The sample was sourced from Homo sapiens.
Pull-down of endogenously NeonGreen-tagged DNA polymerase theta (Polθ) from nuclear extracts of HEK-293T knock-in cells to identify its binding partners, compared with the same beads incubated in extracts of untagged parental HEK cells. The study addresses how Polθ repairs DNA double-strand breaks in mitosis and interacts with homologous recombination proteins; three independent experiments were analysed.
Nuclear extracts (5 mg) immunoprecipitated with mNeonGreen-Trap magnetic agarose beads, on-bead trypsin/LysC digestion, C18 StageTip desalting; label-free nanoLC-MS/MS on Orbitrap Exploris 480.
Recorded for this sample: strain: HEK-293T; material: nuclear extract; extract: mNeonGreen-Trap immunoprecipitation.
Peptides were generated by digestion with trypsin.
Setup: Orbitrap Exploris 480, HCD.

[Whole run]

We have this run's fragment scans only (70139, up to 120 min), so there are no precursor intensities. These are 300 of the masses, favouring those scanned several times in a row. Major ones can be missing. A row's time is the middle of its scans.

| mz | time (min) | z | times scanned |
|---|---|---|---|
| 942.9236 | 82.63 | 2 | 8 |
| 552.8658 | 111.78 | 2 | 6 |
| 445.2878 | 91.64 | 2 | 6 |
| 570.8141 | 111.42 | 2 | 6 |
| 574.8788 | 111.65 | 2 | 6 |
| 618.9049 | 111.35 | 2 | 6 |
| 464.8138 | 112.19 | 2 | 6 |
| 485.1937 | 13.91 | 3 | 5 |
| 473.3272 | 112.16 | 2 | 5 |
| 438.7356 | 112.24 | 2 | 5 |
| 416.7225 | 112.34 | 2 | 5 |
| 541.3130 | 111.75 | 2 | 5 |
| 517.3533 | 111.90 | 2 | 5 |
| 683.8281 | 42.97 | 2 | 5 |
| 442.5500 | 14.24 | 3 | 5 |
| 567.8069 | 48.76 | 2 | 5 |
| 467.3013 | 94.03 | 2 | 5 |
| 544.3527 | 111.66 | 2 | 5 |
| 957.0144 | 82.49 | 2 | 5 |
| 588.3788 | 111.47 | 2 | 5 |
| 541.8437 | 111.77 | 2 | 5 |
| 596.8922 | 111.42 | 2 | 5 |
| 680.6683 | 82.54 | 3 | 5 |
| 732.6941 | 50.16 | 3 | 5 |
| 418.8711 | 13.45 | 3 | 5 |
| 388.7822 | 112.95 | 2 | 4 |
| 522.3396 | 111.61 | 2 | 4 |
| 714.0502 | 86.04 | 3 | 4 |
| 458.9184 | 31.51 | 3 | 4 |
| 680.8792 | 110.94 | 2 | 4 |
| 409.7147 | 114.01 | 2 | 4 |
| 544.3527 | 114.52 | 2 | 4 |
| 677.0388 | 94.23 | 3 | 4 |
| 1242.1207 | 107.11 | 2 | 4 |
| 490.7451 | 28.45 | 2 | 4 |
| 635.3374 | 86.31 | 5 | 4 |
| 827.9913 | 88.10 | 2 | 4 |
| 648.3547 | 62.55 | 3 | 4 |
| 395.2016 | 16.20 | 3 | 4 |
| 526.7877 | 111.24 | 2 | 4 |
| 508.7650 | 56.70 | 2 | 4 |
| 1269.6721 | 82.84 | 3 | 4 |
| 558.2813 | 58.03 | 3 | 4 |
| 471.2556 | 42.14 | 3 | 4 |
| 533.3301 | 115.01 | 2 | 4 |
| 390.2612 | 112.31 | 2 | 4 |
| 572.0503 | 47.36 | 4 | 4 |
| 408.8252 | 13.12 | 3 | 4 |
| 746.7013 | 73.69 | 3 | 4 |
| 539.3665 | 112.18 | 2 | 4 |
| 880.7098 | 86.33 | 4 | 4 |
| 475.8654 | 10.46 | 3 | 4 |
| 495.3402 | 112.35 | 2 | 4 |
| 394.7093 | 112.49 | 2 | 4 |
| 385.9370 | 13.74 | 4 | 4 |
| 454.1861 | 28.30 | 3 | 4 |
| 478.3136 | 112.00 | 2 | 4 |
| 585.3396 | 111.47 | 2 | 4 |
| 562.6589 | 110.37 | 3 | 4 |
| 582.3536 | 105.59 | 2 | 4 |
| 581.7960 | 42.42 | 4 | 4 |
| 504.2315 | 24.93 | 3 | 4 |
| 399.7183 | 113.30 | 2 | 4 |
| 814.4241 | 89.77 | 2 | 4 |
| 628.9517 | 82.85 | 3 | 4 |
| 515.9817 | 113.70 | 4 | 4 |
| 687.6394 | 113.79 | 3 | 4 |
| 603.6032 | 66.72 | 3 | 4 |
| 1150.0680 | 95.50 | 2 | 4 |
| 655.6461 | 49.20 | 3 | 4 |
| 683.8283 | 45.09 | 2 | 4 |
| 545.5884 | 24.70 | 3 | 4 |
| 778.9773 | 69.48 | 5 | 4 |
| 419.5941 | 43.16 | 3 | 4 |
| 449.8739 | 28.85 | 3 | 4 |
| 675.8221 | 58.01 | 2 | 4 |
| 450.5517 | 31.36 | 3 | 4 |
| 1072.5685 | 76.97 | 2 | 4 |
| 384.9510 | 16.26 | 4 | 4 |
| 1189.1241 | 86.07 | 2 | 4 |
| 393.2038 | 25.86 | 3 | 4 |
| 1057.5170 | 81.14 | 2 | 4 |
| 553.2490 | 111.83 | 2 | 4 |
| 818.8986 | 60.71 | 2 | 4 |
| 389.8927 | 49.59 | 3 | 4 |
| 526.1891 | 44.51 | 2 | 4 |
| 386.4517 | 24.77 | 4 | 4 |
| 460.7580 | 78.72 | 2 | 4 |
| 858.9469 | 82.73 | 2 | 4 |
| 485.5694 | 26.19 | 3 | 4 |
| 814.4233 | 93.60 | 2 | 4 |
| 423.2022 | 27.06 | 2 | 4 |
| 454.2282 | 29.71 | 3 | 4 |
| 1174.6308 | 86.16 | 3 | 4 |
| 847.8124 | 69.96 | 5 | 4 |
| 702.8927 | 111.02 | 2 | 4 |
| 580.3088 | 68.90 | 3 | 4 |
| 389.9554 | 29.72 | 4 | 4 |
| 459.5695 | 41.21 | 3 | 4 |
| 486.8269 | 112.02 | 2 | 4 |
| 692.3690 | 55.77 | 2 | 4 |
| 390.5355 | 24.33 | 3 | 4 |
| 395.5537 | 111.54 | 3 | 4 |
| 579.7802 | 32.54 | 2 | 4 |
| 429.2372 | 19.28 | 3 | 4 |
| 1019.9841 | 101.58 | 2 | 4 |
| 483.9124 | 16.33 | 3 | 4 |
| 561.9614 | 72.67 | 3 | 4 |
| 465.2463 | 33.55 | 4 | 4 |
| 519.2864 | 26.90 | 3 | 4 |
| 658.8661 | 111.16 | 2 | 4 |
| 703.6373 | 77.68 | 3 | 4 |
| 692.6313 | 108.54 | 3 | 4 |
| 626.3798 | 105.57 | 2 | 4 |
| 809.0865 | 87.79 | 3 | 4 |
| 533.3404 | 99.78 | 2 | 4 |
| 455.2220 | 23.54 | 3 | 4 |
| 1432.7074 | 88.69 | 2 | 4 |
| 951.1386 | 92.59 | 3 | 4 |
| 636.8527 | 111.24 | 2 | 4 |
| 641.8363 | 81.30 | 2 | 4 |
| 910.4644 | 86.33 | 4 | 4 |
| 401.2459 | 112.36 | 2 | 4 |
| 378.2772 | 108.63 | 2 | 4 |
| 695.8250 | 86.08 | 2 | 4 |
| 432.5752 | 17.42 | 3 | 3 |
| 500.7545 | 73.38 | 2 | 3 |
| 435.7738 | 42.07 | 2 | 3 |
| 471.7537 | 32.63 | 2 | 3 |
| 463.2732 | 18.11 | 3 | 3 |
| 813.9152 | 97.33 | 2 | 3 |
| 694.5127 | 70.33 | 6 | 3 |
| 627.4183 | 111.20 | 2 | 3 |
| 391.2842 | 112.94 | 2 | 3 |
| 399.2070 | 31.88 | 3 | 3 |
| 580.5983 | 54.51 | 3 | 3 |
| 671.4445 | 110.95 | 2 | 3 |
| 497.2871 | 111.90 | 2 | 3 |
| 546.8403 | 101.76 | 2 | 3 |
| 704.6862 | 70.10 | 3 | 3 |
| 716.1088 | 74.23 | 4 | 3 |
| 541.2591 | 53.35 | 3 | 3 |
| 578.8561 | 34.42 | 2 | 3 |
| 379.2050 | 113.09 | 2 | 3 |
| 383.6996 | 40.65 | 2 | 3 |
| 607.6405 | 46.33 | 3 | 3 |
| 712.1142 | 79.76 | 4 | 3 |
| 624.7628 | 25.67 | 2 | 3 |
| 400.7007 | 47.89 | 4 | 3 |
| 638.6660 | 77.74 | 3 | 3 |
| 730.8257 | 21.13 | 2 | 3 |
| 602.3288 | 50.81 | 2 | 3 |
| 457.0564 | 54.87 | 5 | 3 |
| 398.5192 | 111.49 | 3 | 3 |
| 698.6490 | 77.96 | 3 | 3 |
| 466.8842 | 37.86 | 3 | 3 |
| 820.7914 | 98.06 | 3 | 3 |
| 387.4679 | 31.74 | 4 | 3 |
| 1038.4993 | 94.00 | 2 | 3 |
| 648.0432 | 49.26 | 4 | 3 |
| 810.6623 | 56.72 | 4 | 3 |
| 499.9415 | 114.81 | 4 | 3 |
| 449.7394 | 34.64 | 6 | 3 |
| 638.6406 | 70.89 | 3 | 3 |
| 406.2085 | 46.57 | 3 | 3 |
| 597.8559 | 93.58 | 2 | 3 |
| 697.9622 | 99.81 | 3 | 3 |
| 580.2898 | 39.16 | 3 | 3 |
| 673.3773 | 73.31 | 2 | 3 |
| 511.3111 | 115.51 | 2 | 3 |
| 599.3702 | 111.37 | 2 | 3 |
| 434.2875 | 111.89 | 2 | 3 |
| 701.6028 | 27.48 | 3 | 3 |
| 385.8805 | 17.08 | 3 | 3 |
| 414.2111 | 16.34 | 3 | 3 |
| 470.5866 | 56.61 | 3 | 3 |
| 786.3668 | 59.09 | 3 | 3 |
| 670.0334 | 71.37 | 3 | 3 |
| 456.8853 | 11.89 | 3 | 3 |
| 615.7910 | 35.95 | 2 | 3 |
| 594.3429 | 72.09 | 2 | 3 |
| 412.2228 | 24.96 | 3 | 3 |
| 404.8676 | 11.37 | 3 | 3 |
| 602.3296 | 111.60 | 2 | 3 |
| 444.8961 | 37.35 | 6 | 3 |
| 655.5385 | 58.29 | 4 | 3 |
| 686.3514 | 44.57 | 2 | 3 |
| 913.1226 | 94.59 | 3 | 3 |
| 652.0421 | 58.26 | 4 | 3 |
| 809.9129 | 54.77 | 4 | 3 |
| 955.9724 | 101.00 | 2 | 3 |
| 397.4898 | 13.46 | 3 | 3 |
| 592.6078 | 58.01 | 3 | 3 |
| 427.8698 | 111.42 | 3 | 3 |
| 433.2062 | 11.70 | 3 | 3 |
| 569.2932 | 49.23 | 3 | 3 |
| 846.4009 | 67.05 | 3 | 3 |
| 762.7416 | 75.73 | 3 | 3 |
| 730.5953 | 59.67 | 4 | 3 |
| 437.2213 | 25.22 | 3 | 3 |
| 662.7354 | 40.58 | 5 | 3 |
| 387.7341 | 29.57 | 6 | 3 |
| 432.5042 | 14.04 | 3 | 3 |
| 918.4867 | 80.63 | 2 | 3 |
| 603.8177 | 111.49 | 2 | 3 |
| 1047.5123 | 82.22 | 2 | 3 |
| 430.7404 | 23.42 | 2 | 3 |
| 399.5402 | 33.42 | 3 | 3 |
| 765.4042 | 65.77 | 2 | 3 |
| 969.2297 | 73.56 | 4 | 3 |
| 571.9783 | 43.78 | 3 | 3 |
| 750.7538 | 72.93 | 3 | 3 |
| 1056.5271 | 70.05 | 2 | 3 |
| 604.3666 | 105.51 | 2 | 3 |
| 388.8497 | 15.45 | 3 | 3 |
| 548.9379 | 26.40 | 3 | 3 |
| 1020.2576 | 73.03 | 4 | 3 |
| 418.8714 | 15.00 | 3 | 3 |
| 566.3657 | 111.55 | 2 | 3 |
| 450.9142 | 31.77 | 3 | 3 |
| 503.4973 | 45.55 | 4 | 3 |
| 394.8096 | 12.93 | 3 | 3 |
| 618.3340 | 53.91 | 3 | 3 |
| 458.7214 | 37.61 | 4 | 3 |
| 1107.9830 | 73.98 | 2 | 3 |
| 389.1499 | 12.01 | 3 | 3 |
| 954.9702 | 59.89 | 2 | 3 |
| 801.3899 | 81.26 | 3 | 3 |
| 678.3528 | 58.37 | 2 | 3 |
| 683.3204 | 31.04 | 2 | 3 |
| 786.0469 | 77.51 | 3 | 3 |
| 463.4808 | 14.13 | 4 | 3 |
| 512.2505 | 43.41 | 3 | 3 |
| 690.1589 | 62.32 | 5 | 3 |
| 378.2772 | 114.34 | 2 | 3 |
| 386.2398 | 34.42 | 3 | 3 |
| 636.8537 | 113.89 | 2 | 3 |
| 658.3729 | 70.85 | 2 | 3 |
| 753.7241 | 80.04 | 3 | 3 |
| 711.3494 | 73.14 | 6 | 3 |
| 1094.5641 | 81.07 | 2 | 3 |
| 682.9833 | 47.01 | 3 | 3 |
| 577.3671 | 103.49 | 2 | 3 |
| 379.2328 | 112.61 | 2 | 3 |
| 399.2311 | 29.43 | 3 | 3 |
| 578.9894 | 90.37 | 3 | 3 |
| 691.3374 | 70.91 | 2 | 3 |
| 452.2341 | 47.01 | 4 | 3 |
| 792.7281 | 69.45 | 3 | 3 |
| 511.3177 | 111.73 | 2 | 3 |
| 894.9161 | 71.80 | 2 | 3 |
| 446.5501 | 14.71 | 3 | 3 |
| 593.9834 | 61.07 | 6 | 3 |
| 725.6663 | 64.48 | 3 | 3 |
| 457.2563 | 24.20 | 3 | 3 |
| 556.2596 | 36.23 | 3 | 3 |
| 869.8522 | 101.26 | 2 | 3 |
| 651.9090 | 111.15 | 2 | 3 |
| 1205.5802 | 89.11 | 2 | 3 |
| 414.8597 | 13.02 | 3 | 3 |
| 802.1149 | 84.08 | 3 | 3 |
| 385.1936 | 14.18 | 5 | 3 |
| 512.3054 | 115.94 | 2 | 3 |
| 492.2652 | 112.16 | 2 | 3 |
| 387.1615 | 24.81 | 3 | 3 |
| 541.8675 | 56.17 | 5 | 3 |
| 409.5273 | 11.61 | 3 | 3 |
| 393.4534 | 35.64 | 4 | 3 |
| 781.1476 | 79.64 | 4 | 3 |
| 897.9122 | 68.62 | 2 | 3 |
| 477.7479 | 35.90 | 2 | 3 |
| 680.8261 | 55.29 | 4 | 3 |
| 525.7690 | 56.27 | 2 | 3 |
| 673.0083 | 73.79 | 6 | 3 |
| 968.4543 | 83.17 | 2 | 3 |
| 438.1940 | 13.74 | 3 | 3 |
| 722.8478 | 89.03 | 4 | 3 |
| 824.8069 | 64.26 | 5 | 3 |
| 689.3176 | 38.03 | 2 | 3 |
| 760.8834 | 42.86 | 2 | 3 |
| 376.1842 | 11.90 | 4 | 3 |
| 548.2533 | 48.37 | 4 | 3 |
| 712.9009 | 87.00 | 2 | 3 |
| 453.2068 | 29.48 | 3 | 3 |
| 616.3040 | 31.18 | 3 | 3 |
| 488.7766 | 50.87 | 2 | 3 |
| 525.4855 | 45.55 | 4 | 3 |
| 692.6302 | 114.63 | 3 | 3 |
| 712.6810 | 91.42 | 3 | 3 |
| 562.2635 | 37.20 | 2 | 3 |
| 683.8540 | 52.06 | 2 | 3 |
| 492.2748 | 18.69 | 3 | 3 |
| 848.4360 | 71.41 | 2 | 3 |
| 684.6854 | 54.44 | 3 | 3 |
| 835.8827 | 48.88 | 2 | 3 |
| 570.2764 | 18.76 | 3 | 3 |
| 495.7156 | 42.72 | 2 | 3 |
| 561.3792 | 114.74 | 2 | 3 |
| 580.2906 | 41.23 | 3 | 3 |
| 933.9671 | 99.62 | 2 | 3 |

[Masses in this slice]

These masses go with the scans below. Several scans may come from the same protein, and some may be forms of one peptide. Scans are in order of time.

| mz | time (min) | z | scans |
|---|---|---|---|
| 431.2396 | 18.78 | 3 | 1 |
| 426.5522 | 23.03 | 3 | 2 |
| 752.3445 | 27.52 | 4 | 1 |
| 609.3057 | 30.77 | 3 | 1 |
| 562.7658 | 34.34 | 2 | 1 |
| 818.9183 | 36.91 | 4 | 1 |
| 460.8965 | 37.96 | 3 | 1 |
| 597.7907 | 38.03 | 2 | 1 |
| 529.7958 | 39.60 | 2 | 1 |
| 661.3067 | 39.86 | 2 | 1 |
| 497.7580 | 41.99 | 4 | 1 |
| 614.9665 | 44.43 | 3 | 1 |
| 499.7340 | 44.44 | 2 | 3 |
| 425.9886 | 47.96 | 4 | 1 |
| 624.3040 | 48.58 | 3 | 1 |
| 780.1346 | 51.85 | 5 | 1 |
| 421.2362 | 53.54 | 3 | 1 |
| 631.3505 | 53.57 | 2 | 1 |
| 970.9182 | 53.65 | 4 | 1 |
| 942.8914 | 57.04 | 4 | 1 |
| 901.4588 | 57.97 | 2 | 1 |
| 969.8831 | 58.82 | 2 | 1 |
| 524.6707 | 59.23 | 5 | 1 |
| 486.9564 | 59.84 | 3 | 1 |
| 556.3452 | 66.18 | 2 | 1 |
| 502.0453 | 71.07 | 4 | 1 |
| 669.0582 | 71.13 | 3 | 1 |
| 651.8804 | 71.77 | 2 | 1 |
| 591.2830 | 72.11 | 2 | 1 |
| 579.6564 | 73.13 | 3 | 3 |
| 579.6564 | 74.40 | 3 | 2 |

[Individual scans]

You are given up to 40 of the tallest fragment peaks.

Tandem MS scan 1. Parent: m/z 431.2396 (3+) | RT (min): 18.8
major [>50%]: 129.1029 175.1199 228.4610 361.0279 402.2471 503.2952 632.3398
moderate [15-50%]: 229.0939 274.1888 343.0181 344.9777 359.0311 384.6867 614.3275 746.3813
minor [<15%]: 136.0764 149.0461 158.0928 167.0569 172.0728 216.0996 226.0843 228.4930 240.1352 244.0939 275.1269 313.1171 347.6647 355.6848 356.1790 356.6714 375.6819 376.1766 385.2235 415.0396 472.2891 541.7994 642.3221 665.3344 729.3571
Assignments:
175.1199 → y1
665.3344 → y5
158.0928 → y1-NH3
472.2891 → y4-CH4SO
240.1352 → b2-NH3
Proposed sequence: KQLEKETLM[Oxidation]R
Confidence: tentative, 60%
Close rivals: none

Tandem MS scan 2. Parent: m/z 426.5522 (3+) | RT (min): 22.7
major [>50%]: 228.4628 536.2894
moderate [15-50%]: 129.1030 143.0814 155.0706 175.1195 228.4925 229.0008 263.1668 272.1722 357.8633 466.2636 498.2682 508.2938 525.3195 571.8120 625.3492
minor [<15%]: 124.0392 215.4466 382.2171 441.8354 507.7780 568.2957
Assignments:
175.1195 → y1
525.3195 → y4
263.1668 → y4(2+)
466.2636 → y8(2+)
568.2957 → y10(2+)
143.0814 → b2
508.2938 → y4-NH3
536.2894 → y10-CH4SO(2+)
Proposed sequence: AAGM[Oxidation]GSYVPPRR
Confidence: fairly confident, 90%
Close rivals: none

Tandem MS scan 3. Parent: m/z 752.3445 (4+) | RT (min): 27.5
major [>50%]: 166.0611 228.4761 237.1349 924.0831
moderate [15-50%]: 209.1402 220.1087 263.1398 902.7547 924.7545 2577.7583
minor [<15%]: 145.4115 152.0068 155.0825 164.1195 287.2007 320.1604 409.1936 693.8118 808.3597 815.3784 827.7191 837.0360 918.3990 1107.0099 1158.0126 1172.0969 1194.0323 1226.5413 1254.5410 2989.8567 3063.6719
Assignments: none
Proposed sequence: unassigned

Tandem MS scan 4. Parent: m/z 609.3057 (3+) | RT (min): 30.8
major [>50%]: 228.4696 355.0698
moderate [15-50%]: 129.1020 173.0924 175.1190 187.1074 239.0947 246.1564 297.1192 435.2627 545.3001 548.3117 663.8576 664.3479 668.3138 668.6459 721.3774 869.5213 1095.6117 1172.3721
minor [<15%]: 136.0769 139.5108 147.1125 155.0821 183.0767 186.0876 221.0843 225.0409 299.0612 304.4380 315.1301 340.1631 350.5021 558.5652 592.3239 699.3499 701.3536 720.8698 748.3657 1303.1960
Assignments:
175.1190 → y1
246.1564 → y2
545.3001 → y5
869.5213 → y8
435.2627 → y8(2+)
1095.6117 → y10
548.3117 → y10(2+)
663.8576 → y13(2+)
720.8698 → y14(2+)
315.1301 → b3
183.0767 → b2-H2O
297.1192 → b3-H2O
668.3138 → b14-NH3(2+)
173.0924 → a2
721.3774 → y14(2+)+i
Proposed sequence: EANANGSSPEPVKAVEAR
Confidence: fairly confident, 90%
Close rivals: none

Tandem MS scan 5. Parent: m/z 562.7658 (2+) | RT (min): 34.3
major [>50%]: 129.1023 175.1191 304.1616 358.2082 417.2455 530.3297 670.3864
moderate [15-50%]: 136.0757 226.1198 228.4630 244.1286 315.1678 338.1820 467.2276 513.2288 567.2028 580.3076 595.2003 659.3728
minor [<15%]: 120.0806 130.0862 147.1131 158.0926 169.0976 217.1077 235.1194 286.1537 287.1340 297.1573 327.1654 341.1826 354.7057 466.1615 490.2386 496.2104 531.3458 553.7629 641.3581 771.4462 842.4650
Assignments:
175.1191 → y1
304.1616 → y2
417.2455 → y3
530.3297 → y4
659.3728 → y5
244.1286 → b2
315.1678 → b3
466.1615 → b4
595.2003 → b5
158.0926 → y1-NH3
286.1537 → y2-H2O
287.1340 → y2-NH3
641.3581 → y5-H2O
226.1198 → b2-H2O
297.1573 → b3-H2O
553.7629 → prec-H2O(2+)
Proposed sequence: KDAC[Trioxidation]ELIER
Confidence: fairly confident, 90%
Close rivals: none

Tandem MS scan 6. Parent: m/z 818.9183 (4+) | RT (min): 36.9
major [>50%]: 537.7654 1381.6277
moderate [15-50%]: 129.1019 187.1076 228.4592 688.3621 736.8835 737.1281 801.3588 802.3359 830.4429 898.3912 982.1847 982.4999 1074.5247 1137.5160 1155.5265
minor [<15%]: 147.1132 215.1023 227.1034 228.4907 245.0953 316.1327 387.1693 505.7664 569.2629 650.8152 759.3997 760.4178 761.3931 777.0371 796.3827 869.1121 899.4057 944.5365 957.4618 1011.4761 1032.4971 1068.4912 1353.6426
Assignments:
147.1132 → y1
760.4178 → y6
944.5365 → y8
869.1121 → y23(3+)
982.1847 → y27(3+)
736.8835 → y27(4+)
215.1023 → b2
1032.4971 → b20(2+)
777.0371 → b22(3+)
129.1019 → y1-H2O
187.1076 → a2
737.1281 → y27(4+)+i
Proposed sequence: DVNPGGKEETPGQRPAVTETHQLAELNEKK
Confidence: tentative, 60%
Close rivals: none
Likely also present: ARGPEEEEIGSPEPM[Oxidation]AAPASASQK, 3+, precursor 819.05. Ions: y7 688.3621, y8 759.3997, b8 898.3912, b9 1011.4761, b10 1068.4912, y11 1074.5247, b11 1155.5265, b13 1381.6277

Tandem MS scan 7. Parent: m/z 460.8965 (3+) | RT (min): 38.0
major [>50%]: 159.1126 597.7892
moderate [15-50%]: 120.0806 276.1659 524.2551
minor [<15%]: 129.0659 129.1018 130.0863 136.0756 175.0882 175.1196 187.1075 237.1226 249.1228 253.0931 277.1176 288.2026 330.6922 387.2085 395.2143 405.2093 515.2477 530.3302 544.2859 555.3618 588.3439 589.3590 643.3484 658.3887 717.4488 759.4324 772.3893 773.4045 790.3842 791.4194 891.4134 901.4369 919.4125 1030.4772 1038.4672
Assignments:
175.1196 → y1
276.1659 → y2
405.2093 → y3
330.6922 → y5(2+)
395.2143 → y6(2+)
524.2551 → y8(2+)
597.7892 → y9(2+)
187.1075 → b2
544.2859 → y4-NH3
643.3484 → y5-NH3
772.3893 → y6-NH3
901.4369 → y7-NH3
1030.4772 → y8-NH3
515.2477 → y8-H2O(2+)
159.1126 → a2
249.1228 → FE-CO internal
277.1176 → FE internal
120.0806 → immonium F
Proposed sequence: SVFEEEVRETR
Confidence: confident, 99%
Close rivals: none

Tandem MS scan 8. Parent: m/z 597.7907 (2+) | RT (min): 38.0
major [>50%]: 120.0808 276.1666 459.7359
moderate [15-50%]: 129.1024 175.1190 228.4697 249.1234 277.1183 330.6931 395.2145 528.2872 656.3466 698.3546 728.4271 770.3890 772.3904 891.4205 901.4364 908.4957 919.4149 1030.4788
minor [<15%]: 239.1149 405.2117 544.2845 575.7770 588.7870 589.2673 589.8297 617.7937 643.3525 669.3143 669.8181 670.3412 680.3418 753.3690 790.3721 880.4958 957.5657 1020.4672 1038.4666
Against scan 7, the neutral mass is about 186.10 Da lighter. Recurring here: that scan's y1, y2, y3, y5(2+) and y6(2+).
Assignments:
175.1190 → y1
276.1666 → y2
405.2117 → y3
330.6931 → y5(2+)
395.2145 → y6(2+)
459.7359 → y7(2+)
277.1183 → b2
790.3721 → b6
919.4149 → b7
1020.4672 → b8
544.2845 → y4-NH3
643.3525 → y5-NH3
772.3904 → y6-NH3
901.4364 → y7-NH3
1030.4788 → y8-NH3
249.1234 → a2
891.4205 → a7
588.7870 → prec-H2O(2+)
120.0808 → immonium F
Proposed sequence: FEEEVRETR
Confidence: confident, 99%
Close rivals: none

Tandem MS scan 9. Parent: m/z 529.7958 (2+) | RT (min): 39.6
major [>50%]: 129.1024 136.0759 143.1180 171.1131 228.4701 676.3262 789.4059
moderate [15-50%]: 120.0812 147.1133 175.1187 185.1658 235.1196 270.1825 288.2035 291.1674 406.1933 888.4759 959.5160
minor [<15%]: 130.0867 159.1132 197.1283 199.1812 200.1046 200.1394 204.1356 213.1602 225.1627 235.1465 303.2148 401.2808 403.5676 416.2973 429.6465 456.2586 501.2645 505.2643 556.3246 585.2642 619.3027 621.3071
Assignments:
147.1133 → y1
204.1356 → y2
291.1674 → y3
406.1933 → y4
505.2643 → y5
619.3027 → y6
676.3262 → y7
789.4059 → y8
888.4759 → y9
959.5160 → y10
171.1131 → b2
270.1825 → b3
129.1024 → y1-H2O
130.0867 → y1-NH3
143.1180 → a2
185.1658 → VL-CO internal
213.1602 → VL internal
Proposed sequence: VAVLGNVDSGK
Confidence: confident, 99%
Close rivals: none

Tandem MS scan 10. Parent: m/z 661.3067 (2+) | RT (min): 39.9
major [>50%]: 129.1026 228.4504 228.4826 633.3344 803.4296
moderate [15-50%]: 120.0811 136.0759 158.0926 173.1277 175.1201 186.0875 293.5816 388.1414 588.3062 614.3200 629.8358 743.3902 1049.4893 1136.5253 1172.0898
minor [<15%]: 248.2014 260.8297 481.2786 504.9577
Assignments:
175.1201 → y1
803.4296 → y7
1049.4893 → y9
1136.5253 → y10
186.0875 → b2
388.1414 → b4
158.0926 → a2
Proposed sequence: NASDMPETITSR
Confidence: fairly confident, 90%
Close rivals: none

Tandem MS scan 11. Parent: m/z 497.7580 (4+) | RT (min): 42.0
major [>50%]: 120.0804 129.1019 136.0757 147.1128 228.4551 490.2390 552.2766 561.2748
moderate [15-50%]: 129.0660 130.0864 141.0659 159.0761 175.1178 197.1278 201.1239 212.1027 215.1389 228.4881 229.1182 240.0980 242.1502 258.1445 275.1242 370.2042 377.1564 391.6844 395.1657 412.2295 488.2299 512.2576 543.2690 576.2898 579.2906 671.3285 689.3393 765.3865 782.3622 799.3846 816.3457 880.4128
Assignments:
147.1128 → y1
412.2295 → y3
543.2690 → y4
671.3285 → y5
799.3846 → y6
395.1657 → b3
579.2906 → b5
129.1019 → y1-H2O
130.0864 → y1-NH3
258.1445 → y2-NH3
782.3622 → y6-NH3
391.6844 → y6-NH3(2+)
512.2576 → y8-NH3(2+)
576.2898 → y9-NH3(2+)
240.0980 → b2-H2O
377.1564 → b3-H2O
490.2390 → b4-H2O
561.2748 → b5-H2O
689.3393 → b6-H2O
Proposed sequence: EQHLAQLQQLQQMHQK
Confidence: fairly confident, 90%
Close rivals: none

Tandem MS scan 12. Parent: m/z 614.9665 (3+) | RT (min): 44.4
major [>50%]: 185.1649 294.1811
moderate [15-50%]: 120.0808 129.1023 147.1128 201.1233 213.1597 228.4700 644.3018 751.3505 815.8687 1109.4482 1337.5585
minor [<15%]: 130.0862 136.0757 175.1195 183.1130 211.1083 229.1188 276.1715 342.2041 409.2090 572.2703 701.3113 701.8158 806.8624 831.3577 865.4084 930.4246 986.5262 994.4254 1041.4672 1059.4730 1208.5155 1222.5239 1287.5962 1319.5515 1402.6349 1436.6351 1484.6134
Assignments:
147.1128 → y1
294.1811 → y2
409.2090 → y3
572.2703 → y4
701.3113 → y5
1287.5962 → y10
644.3018 → y10(2+)
1402.6349 → y11
701.8158 → y11(2+)
751.3505 → y12(2+)
815.8687 → y13(2+)
865.4084 → y14(2+)
213.1597 → b2
342.2041 → b3
129.1023 → y1-H2O
130.0862 → y1-NH3
276.1715 → y2-H2O
806.8624 → y13-H2O(2+)
185.1649 → a2
201.1233 → VE-CO internal
211.1083 → VE-H2O internal
229.1188 → VE internal
120.0808 → immonium F
136.0757 → immonium Y
Proposed sequence: LVEVDSSRQQEYDFK
Confidence: confident, 99%
Close rivals: none

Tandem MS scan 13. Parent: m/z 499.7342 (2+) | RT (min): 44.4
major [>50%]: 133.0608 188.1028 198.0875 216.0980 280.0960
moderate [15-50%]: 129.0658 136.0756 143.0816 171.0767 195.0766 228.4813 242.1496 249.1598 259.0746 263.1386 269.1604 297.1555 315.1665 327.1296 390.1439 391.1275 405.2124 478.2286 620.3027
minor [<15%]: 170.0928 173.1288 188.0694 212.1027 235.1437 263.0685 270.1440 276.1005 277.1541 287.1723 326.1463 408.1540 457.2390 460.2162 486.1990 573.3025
Assignments: none
Proposed sequence: no confident match

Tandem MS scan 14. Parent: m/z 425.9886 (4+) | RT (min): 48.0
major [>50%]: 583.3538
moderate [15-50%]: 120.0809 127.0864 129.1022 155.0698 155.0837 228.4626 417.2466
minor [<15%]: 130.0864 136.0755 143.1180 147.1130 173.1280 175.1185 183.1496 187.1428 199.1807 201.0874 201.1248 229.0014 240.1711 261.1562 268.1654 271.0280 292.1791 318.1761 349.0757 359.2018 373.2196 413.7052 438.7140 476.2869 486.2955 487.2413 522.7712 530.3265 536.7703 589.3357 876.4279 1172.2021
Assignments:
147.1130 → y1
261.1562 → y2
318.1761 → y3
417.2466 → y4
530.3265 → y5
876.4279 → b7
438.7140 → b7(2+)
487.2413 → b8(2+)
536.7703 → b9(2+)
129.1022 → y1-H2O
130.0864 → y1-NH3
120.0809 → immonium F
Proposed sequence: VKDRDDFPVVLVGNK
Confidence: confident, 99%
Close rivals: none

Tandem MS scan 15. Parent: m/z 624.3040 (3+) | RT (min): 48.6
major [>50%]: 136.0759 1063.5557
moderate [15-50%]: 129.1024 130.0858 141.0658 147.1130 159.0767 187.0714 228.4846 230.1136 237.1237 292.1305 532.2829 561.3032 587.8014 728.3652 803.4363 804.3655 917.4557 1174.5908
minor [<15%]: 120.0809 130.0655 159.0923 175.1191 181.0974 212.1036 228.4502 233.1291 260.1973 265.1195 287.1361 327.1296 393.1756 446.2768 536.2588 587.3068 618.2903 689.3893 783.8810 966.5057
Assignments:
147.1130 → y1
260.1973 → y2
446.2768 → y3
561.3032 → y4
803.4363 → y6
966.5057 → y7
1063.5557 → y8
532.2829 → y8(2+)
728.3652 → y11(2+)
187.0714 → b2
129.1024 → y1-H2O
130.0858 → y1-NH3
1174.5908 → y9-NH3
587.3068 → y9-H2O(2+)
587.8014 → y9-NH3(2+)
783.8810 → y12-NH3(2+)
159.0767 → a2
212.1036 → TQ-H2O internal
230.1136 → TQ internal
237.1237 → TY-CO internal
265.1195 → TY internal
292.1305 → YQ internal
393.1756 → QTY internal
618.2903 → PYNKD internal
804.3655 → PYNKDW internal
136.0759 → immonium Y
159.0923 → immonium W
Proposed sequence: ADTQTYQPYNKDWIK
Confidence: confident, 99%
Close rivals: none

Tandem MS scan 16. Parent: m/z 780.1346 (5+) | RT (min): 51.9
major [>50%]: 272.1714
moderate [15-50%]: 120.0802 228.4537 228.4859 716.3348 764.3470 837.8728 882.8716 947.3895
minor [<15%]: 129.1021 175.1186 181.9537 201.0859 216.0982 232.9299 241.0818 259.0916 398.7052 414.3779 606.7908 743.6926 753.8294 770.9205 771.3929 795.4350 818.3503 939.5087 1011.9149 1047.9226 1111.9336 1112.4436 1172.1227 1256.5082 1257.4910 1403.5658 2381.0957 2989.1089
Assignments:
175.1186 → y1
272.1714 → y2
606.7908 → y10(2+)
764.3470 → y13(2+)
837.8728 → y14(2+)
753.8294 → b13(2+)
818.3503 → b14(2+)
882.8716 → b15(2+)
947.3895 → b16(2+)
1011.9149 → b17(2+)
201.0859 → EA internal
241.0818 → EE-H2O internal
259.0916 → EE internal
120.0802 → immonium F
Proposed sequence: KSSVM[Oxidation]RENENGEEEEEEAEFGEEDLFHQQGDPR
Confidence: fairly confident, 90%
Close rivals: none

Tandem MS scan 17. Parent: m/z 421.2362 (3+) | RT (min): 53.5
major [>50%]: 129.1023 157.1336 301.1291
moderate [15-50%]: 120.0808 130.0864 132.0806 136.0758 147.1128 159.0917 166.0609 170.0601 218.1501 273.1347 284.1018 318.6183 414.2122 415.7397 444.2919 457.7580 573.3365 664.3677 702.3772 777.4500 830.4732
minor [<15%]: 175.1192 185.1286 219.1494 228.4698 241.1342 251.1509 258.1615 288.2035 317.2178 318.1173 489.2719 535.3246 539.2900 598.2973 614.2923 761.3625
Assignments:
147.1128 → y1
218.1501 → y2
317.2178 → y3
535.3246 → y5
664.3677 → y6
777.4500 → y7
457.7580 → y8(2+)
539.2900 → y9(2+)
185.1286 → b2
129.1023 → y1-H2O
130.0864 → y1-NH3
157.1336 → a2
251.1509 → HL internal
273.1347 → YH-CO internal
301.1291 → YH internal
414.2122 → IYH internal
120.0808 → immonium F
136.0758 → immonium Y
Proposed sequence: AIYHLEAFVAK
Confidence: confident, 99%
Close rivals: none

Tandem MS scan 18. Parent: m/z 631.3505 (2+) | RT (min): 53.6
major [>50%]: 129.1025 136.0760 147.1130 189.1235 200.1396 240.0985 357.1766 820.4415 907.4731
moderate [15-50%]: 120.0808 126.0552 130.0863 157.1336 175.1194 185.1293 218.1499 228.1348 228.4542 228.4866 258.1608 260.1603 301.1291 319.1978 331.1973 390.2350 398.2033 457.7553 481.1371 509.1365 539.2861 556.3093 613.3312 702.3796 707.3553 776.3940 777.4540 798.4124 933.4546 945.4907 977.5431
Same neutral mass as scan 17, in a different charge state and at about the same time. Shared peaks include scan 17's b2, y1, y2, y7, y8(2+) and y9(2+).
Assignments:
147.1130 → y1
218.1499 → y2
777.4540 → y7
457.7553 → y8(2+)
539.2861 → y9(2+)
185.1293 → b2
798.4124 → b7
945.4907 → b8
129.1025 → y1-H2O
130.0863 → y1-NH3
200.1396 → y2-H2O
157.1336 → a2
120.0808 → immonium F
136.0760 → immonium Y
Proposed sequence: AIYHLEAFVAK
Confidence: confident, 99%
Close rivals: none

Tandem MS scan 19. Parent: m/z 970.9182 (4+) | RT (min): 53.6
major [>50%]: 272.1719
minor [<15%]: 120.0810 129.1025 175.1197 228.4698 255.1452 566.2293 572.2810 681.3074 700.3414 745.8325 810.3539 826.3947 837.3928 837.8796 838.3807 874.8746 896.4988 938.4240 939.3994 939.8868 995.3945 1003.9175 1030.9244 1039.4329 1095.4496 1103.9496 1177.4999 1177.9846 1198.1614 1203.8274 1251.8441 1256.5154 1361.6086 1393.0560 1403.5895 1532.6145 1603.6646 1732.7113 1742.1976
Against scan 16, the neutral mass is about 15.99 Da lighter. Shared peaks include that scan's y1, y2 and y14(2+). Shifted by that mass, divided by the ion's charge: that scan's b13(2+) to 745.8325, b14(2+) to 810.3539, b15(2+) to 874.8746, b16(2+) to 939.3994, b17(2+) to 1003.9175.
Assignments:
175.1197 → y1
272.1719 → y2
572.2810 → y5
700.3414 → y6
837.3928 → y7
837.8796 → y14(2+)
1361.6086 → b12
681.3074 → b12(2+)
745.8325 → b13(2+)
810.3539 → b14(2+)
874.8746 → b15(2+)
939.3994 → b16(2+)
1003.9175 → b17(2+)
1039.4329 → b18(2+)
1103.9496 → b19(2+)
1177.4999 → b20(2+)
1203.8274 → b31(3+)
255.1452 → y2-NH3
995.3945 → b17-NH3(2+)
1030.9244 → b18-NH3(2+)
1095.4496 → b19-NH3(2+)
120.0810 → immonium F
838.3807 → y14(2+)+i
Proposed sequence: KSSVMRENENGEEEEEEAEFGEEDLFHQQGDPR
Confidence: fairly confident, 90%
Close rivals: none

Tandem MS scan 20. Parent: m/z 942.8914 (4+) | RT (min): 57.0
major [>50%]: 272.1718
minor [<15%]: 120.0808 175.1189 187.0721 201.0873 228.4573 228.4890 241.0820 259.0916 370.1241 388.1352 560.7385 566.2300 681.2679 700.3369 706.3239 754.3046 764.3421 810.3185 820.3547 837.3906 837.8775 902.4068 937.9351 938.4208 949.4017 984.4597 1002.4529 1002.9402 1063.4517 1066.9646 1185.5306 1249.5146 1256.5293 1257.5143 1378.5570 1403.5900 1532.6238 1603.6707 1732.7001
Relative to scan 16, this peptide measures about 128.10 Da lighter. Shared peaks include that scan's y1, y2, y13(2+) and y14(2+). Shifted by that mass, divided by the ion's charge: scan 16's b14(2+) to 754.3046 (b13(2+) here).
Assignments:
175.1189 → y1
272.1718 → y2
700.3369 → y6
837.3906 → y7
984.4597 → y8
764.3421 → y13(2+)
837.8775 → y14(2+)
902.4068 → y15(2+)
937.9351 → y16(2+)
1002.4529 → y17(2+)
1066.9646 → y18(2+)
706.3239 → b6
820.3547 → b7
949.4017 → b8
1063.4517 → b9
560.7385 → b10(2+)
1249.5146 → b11
1378.5570 → b12
754.3046 → b13(2+)
681.2679 → b12-NH3(2+)
810.3185 → b14-NH3(2+)
187.0721 → GE internal
201.0873 → EA internal
241.0820 → EE-H2O internal
259.0916 → EE internal
370.1241 → EEE-H2O internal
388.1352 → EEE internal
120.0808 → immonium F
Proposed sequence: SSVM[Oxidation]RENENGEEEEEEAEFGEEDLFHQQGDPR
Confidence: confident, 99%
Close rivals: none

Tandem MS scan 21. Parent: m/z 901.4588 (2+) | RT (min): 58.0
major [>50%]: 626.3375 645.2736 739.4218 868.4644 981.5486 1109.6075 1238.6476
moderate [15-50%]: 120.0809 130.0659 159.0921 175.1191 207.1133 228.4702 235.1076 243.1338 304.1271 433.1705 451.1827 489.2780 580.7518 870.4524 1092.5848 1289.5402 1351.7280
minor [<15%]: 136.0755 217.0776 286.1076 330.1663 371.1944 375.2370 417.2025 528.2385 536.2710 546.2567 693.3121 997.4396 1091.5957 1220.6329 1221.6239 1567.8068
Assignments:
175.1191 → y1
375.2370 → y3
489.2780 → y4
626.3375 → y5
739.4218 → y6
868.4644 → y7
981.5486 → y8
1109.6075 → y9
1238.6476 → y10
1351.7280 → y11
1567.8068 → y13
235.1076 → b2
451.1827 → b4
693.3121 → b6
1091.5957 → y9-H2O
1092.5848 → y9-NH3
1220.6329 → y10-H2O
1221.6239 → y10-NH3
304.1271 → b3-H2O
433.1705 → b4-H2O
546.2567 → b5-H2O
207.1133 → a2
243.1338 → EL internal
330.1663 → SEL internal
371.1944 → LEQ internal
120.0809 → immonium F
Proposed sequence: FSSELEQIELHNSIR
Confidence: confident, 99%
Close rivals: none

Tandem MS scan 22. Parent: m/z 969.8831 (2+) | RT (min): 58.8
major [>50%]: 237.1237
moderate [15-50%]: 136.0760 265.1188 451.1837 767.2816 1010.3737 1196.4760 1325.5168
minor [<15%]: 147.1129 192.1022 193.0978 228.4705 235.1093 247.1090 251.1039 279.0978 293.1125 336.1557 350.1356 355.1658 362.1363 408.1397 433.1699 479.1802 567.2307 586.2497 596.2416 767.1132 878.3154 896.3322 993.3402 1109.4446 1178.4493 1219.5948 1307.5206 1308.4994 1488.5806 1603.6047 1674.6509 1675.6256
Assignments:
147.1129 → y1
767.2816 → y7
896.3322 → y8
1010.3737 → y9
1109.4446 → y10
1196.4760 → y11
1325.5168 → y12
1488.5806 → y13
1603.6047 → y14
1674.6509 → y15
265.1188 → b2
336.1557 → b3
451.1837 → b4
878.3154 → y8-H2O
993.3402 → y9-NH3
1308.4994 → y12-NH3
247.1090 → b2-H2O
433.1699 → b4-H2O
596.2416 → b5-H2O
237.1237 → a2
235.1093 → YA internal
251.1039 → DY-CO internal
279.0978 → DY internal
293.1125 → YE internal
350.1356 → YAD internal
408.1397 → DYE internal
479.1802 → ADYE internal
136.0760 → immonium Y
Proposed sequence: TYADYESVNECM[Oxidation]E[Dehydrated]GVCK
Confidence: leaning, 80%
Close rivals: TYADYESVNE[Dehydrated]CM[Oxidation]EGVCK (doubtful, 5%)

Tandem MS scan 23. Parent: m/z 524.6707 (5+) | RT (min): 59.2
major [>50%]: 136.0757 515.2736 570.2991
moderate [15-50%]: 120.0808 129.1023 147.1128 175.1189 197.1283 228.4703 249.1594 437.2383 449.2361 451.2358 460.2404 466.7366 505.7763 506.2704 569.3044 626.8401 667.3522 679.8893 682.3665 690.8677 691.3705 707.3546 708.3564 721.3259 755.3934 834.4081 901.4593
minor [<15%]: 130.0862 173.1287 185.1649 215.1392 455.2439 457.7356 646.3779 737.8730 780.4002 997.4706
Assignments:
175.1189 → y1
449.2361 → y7(2+)
505.7763 → y8(2+)
570.2991 → y9(2+)
626.8401 → y10(2+)
690.8677 → y11(2+)
755.3934 → y12(2+)
997.4706 → b8
249.1594 → a2
120.0808 → immonium F
136.0757 → immonium Y
691.3705 → y11(2+)+i
Proposed sequence: YLNRFSSELEQIELHNSIRDR
Confidence: fairly confident, 90%
Close rivals: none

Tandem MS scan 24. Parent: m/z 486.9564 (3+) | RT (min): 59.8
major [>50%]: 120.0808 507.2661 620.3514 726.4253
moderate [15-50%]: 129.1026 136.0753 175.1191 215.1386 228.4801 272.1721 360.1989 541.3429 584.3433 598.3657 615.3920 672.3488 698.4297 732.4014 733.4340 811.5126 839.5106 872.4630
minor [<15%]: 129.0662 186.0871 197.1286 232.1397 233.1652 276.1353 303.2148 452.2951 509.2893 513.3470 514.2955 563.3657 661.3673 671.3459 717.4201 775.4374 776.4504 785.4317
Assignments:
175.1191 → y1
232.1397 → y2
360.1989 → y3
507.2661 → y4
620.3514 → y5
733.4340 → y6
541.3429 → b5
598.3657 → b6
726.4253 → b7
839.5106 → b8
452.2951 → b4-H2O
513.3470 → a5
698.4297 → a7
811.5126 → a8
129.0662 → AG internal
186.0871 → GQ internal
276.1353 → FQ internal
120.0808 → immonium F
Proposed sequence: RLLSAGQLLFQGR
Confidence: confident, 99%
Close rivals: none

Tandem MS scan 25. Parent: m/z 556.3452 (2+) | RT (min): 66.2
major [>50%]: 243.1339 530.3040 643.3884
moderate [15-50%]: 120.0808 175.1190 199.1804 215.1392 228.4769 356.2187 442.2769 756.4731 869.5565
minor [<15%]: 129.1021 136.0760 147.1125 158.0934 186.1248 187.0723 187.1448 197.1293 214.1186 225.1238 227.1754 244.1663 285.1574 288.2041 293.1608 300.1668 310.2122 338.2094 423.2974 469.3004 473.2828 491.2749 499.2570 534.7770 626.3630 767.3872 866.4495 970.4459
Assignments:
175.1190 → y1
473.2828 → y5
530.3040 → y6
643.3884 → y7
756.4731 → y8
869.5565 → y9
243.1339 → b2
356.2187 → b3
469.3004 → b4
158.0934 → y1-NH3
300.1668 → y3-NH3
626.3630 → y7-NH3
225.1238 → b2-H2O
338.2094 → b3-H2O
215.1392 → a2
199.1804 → LL-CO internal
214.1186 → GGV internal
227.1754 → LL internal
285.1574 → GGVA internal
Proposed sequence: ELLIIGGVAAR
Confidence: confident, 99%
Close rivals: none

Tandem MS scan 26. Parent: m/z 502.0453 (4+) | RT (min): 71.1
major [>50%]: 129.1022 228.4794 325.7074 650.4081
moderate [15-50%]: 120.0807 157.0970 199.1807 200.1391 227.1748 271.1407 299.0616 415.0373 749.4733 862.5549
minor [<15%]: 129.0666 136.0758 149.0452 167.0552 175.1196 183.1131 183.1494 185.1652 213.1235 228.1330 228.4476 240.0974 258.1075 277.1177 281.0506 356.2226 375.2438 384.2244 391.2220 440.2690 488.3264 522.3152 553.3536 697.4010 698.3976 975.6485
Assignments:
440.2690 → y3
553.3536 → y4
650.4081 → y5
325.7074 → y5(2+)
749.4733 → y6
375.2438 → y6(2+)
862.5549 → y7
975.6485 → y8
488.3264 → y8(2+)
157.0970 → b2
271.1407 → b3
384.2244 → b4
129.1022 → a2
199.1807 → II-CO internal
200.1391 → NL-CO internal
227.1748 → II internal
228.1330 → NL internal
240.0974 → EQ-H2O internal
258.1075 → EQ internal
277.1177 → FE internal
120.0807 → immonium F
Proposed sequence: GVNLFEQEIILVPIHRK
Confidence: confident, 99%
Close rivals: none

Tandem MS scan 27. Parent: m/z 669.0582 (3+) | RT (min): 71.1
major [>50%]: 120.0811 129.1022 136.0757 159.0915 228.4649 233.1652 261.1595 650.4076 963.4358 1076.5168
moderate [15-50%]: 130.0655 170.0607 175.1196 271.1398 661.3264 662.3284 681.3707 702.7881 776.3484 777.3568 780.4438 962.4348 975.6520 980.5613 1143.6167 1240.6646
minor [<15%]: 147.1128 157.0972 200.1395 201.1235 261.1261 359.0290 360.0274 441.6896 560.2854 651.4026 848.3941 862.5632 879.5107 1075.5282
The same neutral mass as scan 26, in a different charge state and at about the same time. Recurring here: that scan's b2, b3, y5, y7 and y8.
Assignments:
147.1128 → y1
650.4076 → y5
862.5632 → y7
975.6520 → y8
157.0972 → b2
271.1398 → b3
1143.6167 → b10
129.1022 → a2
120.0811 → immonium F
Proposed sequence: GVNLFEQEIILVPIHRK
Confidence: fairly confident, 90%
Close rivals: none

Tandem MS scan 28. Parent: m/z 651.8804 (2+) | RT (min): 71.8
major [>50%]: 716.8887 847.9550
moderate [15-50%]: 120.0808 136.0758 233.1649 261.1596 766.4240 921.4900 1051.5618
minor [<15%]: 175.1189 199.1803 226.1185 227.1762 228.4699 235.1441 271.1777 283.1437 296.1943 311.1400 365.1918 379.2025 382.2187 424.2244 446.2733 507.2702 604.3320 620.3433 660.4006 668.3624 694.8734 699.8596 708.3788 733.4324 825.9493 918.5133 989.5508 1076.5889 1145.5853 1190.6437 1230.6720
Against scan 24, the neutral mass is about 156.10 Da lighter. Shared peaks include that scan's y1, y4, y5 and y6.
Assignments:
175.1189 → y1
507.2702 → y4
620.3433 → y5
733.4324 → y6
918.5133 → y8
989.5508 → y9
1076.5889 → y10
227.1762 → b2
296.1943 → b3-H2O
199.1803 → a2
120.0808 → immonium F
Proposed sequence: LLSAGQLLFQGR
Confidence: confident, 99%
Close rivals: none

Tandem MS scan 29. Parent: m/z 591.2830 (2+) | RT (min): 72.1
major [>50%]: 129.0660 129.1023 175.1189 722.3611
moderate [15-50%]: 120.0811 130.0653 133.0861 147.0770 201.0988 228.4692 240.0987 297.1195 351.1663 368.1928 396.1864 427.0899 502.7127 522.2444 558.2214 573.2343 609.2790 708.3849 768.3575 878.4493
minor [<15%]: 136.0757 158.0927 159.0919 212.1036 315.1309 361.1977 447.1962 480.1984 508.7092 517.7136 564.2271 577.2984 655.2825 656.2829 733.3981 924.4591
Assignments:
175.1189 → y1
924.4591 → y7
158.0927 → y1-NH3
240.0987 → b2-H2O
136.0757 → immonium Y
159.0919 → immonium W
Proposed sequence: QEWTDAYLR
Confidence: tentative, 55%
Close rivals: none

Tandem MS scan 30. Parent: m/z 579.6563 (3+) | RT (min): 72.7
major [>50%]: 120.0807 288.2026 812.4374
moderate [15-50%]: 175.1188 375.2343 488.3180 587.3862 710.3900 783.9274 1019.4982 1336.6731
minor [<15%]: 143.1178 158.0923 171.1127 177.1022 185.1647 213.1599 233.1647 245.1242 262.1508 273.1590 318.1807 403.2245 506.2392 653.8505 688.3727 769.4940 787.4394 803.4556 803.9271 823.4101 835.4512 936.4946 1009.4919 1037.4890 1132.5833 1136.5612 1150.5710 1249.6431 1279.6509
Assignments:
175.1188 → y1
288.2026 → y2
375.2343 → y3
488.3180 → y4
587.3862 → y5
1037.4890 → b9
1150.5710 → b10
1249.6431 → b11
158.0923 → y1-NH3
1009.4919 → a9
185.1647 → LV-CO internal
213.1599 → LV internal
120.0807 → immonium F
Proposed sequence: YALEFNLADLVISIR
Confidence: confident, 99%
Close rivals: none

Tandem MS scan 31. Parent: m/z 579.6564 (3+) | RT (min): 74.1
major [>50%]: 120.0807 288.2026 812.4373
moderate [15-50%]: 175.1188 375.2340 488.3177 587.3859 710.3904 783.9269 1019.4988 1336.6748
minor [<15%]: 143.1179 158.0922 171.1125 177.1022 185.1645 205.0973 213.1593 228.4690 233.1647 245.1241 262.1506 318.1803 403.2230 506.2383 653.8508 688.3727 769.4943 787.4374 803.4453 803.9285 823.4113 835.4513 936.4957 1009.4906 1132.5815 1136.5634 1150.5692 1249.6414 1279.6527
Same precursor as scan 30. The peaks in common include scan 30's b10, b11, y1, y2, y3, y4 and y5.
Assignments:
175.1188 → y1
288.2026 → y2
375.2340 → y3
488.3177 → y4
587.3859 → y5
1150.5692 → b10
1249.6414 → b11
158.0922 → y1-NH3
185.1645 → LV-CO internal
213.1593 → LV internal
120.0807 → immonium F
Proposed sequence: YALEFNLADLVISIR
Confidence: fairly confident, 85%
Close rivals: none

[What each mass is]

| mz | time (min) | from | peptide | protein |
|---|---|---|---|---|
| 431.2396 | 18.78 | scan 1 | KQLEKETLM[Oxidation]R (uncertain) | LMNB2, if the peptide is right |
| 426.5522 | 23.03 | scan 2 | AAGM[Oxidation]GSYVPPRR | ZNF593 |
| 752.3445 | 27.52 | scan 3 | not assigned | - |
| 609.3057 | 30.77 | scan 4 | EANANGSSPEPVKAVEAR | MAP7D1 |
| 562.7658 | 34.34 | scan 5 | KDAC[Trioxidation]ELIER | TMA16 |
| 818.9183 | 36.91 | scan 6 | DVNPGGKEETPGQRPAVTETHQLAELNEKK (uncertain) | SRRM2, if the peptide is right |
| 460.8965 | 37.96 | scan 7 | SVFEEEVRETR | LMNB2 |
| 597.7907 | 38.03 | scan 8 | FEEEVRETR | LMNB2 |
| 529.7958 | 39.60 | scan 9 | VAVLGNVDSGK | GTPBP2 |
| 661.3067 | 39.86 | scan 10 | NASDMPETITSR | HM13 |
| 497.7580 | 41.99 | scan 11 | EQHLAQLQQLQQMHQK | YLPM1 |
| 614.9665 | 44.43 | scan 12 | LVEVDSSRQQEYDFK | LMNB2 |
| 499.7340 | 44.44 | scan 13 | not assigned | - |
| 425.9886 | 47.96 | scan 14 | VKDRDDFPVVLVGNK | RRAS |
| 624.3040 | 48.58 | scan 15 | ADTQTYQPYNKDWIK | ERH |
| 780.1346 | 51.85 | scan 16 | KSSVM[Oxidation]RENENGEEEEEEAEFGEEDLFHQQGDPR | LMNB2 |
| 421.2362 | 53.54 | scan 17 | AIYHLEAFVAK | RFC3 |
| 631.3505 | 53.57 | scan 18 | AIYHLEAFVAK | RFC3 |
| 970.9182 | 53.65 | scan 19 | KSSVMRENENGEEEEEEAEFGEEDLFHQQGDPR | LMNB2 |
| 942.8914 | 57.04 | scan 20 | SSVM[Oxidation]RENENGEEEEEEAEFGEEDLFHQQGDPR | LMNB2 |
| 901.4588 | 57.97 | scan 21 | FSSELEQIELHNSIR | TMA16 |
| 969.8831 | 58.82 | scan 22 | TYADYESVNECM[Oxidation]E[Dehydrated]GVCK (site uncertain) | ERH |
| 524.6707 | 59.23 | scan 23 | YLNRFSSELEQIELHNSIRDR | TMA16 |
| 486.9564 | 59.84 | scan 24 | RLLSAGQLLFQGR | MPV17L2 |
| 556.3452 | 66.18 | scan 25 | ELLIIGGVAAR | DDX1 |
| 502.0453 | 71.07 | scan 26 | GVNLFEQEIILVPIHRK | SENP2 |
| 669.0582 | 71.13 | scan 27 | GVNLFEQEIILVPIHRK | SENP2 |
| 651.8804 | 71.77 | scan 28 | LLSAGQLLFQGR | MPV17L2 |
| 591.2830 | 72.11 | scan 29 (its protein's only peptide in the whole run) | QEWTDAYLR (uncertain) | CHRNA10, if the peptide is right (rests on one peptide) |
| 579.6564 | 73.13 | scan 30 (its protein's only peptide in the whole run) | YALEFNLADLVISIR | TUT7 (rests on one peptide) |
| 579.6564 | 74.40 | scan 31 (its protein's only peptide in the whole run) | YALEFNLADLVISIR | TUT7 (rests on one peptide) |

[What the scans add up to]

- Scans 5, 21 and 23: 3 peptides of Translation machinery-associated protein 16 (TMA16, Q96EY4). These scans cover residues 72-101 of its 203 residues.
- Scans 7, 8, 12, 16, 19 and 20: 5 peptides of Lamin-B2 (LMNB2, Q03252). These scans cover residues 224-234, 241-255 and 579-611 of its 620 residues. Scan 1 may belong here too.
- Scans 15 and 22: 2 peptides of Enhancer of rudimentary homolog (ERH, P84090). These scans cover residues 18-34 and 74-88 of its 104 residues.
- Scans 24 and 28: 2 peptides of Mpv17-like protein 2 (MPV17L2, Q567V2). These scans cover residues 11-23 of its 206 residues.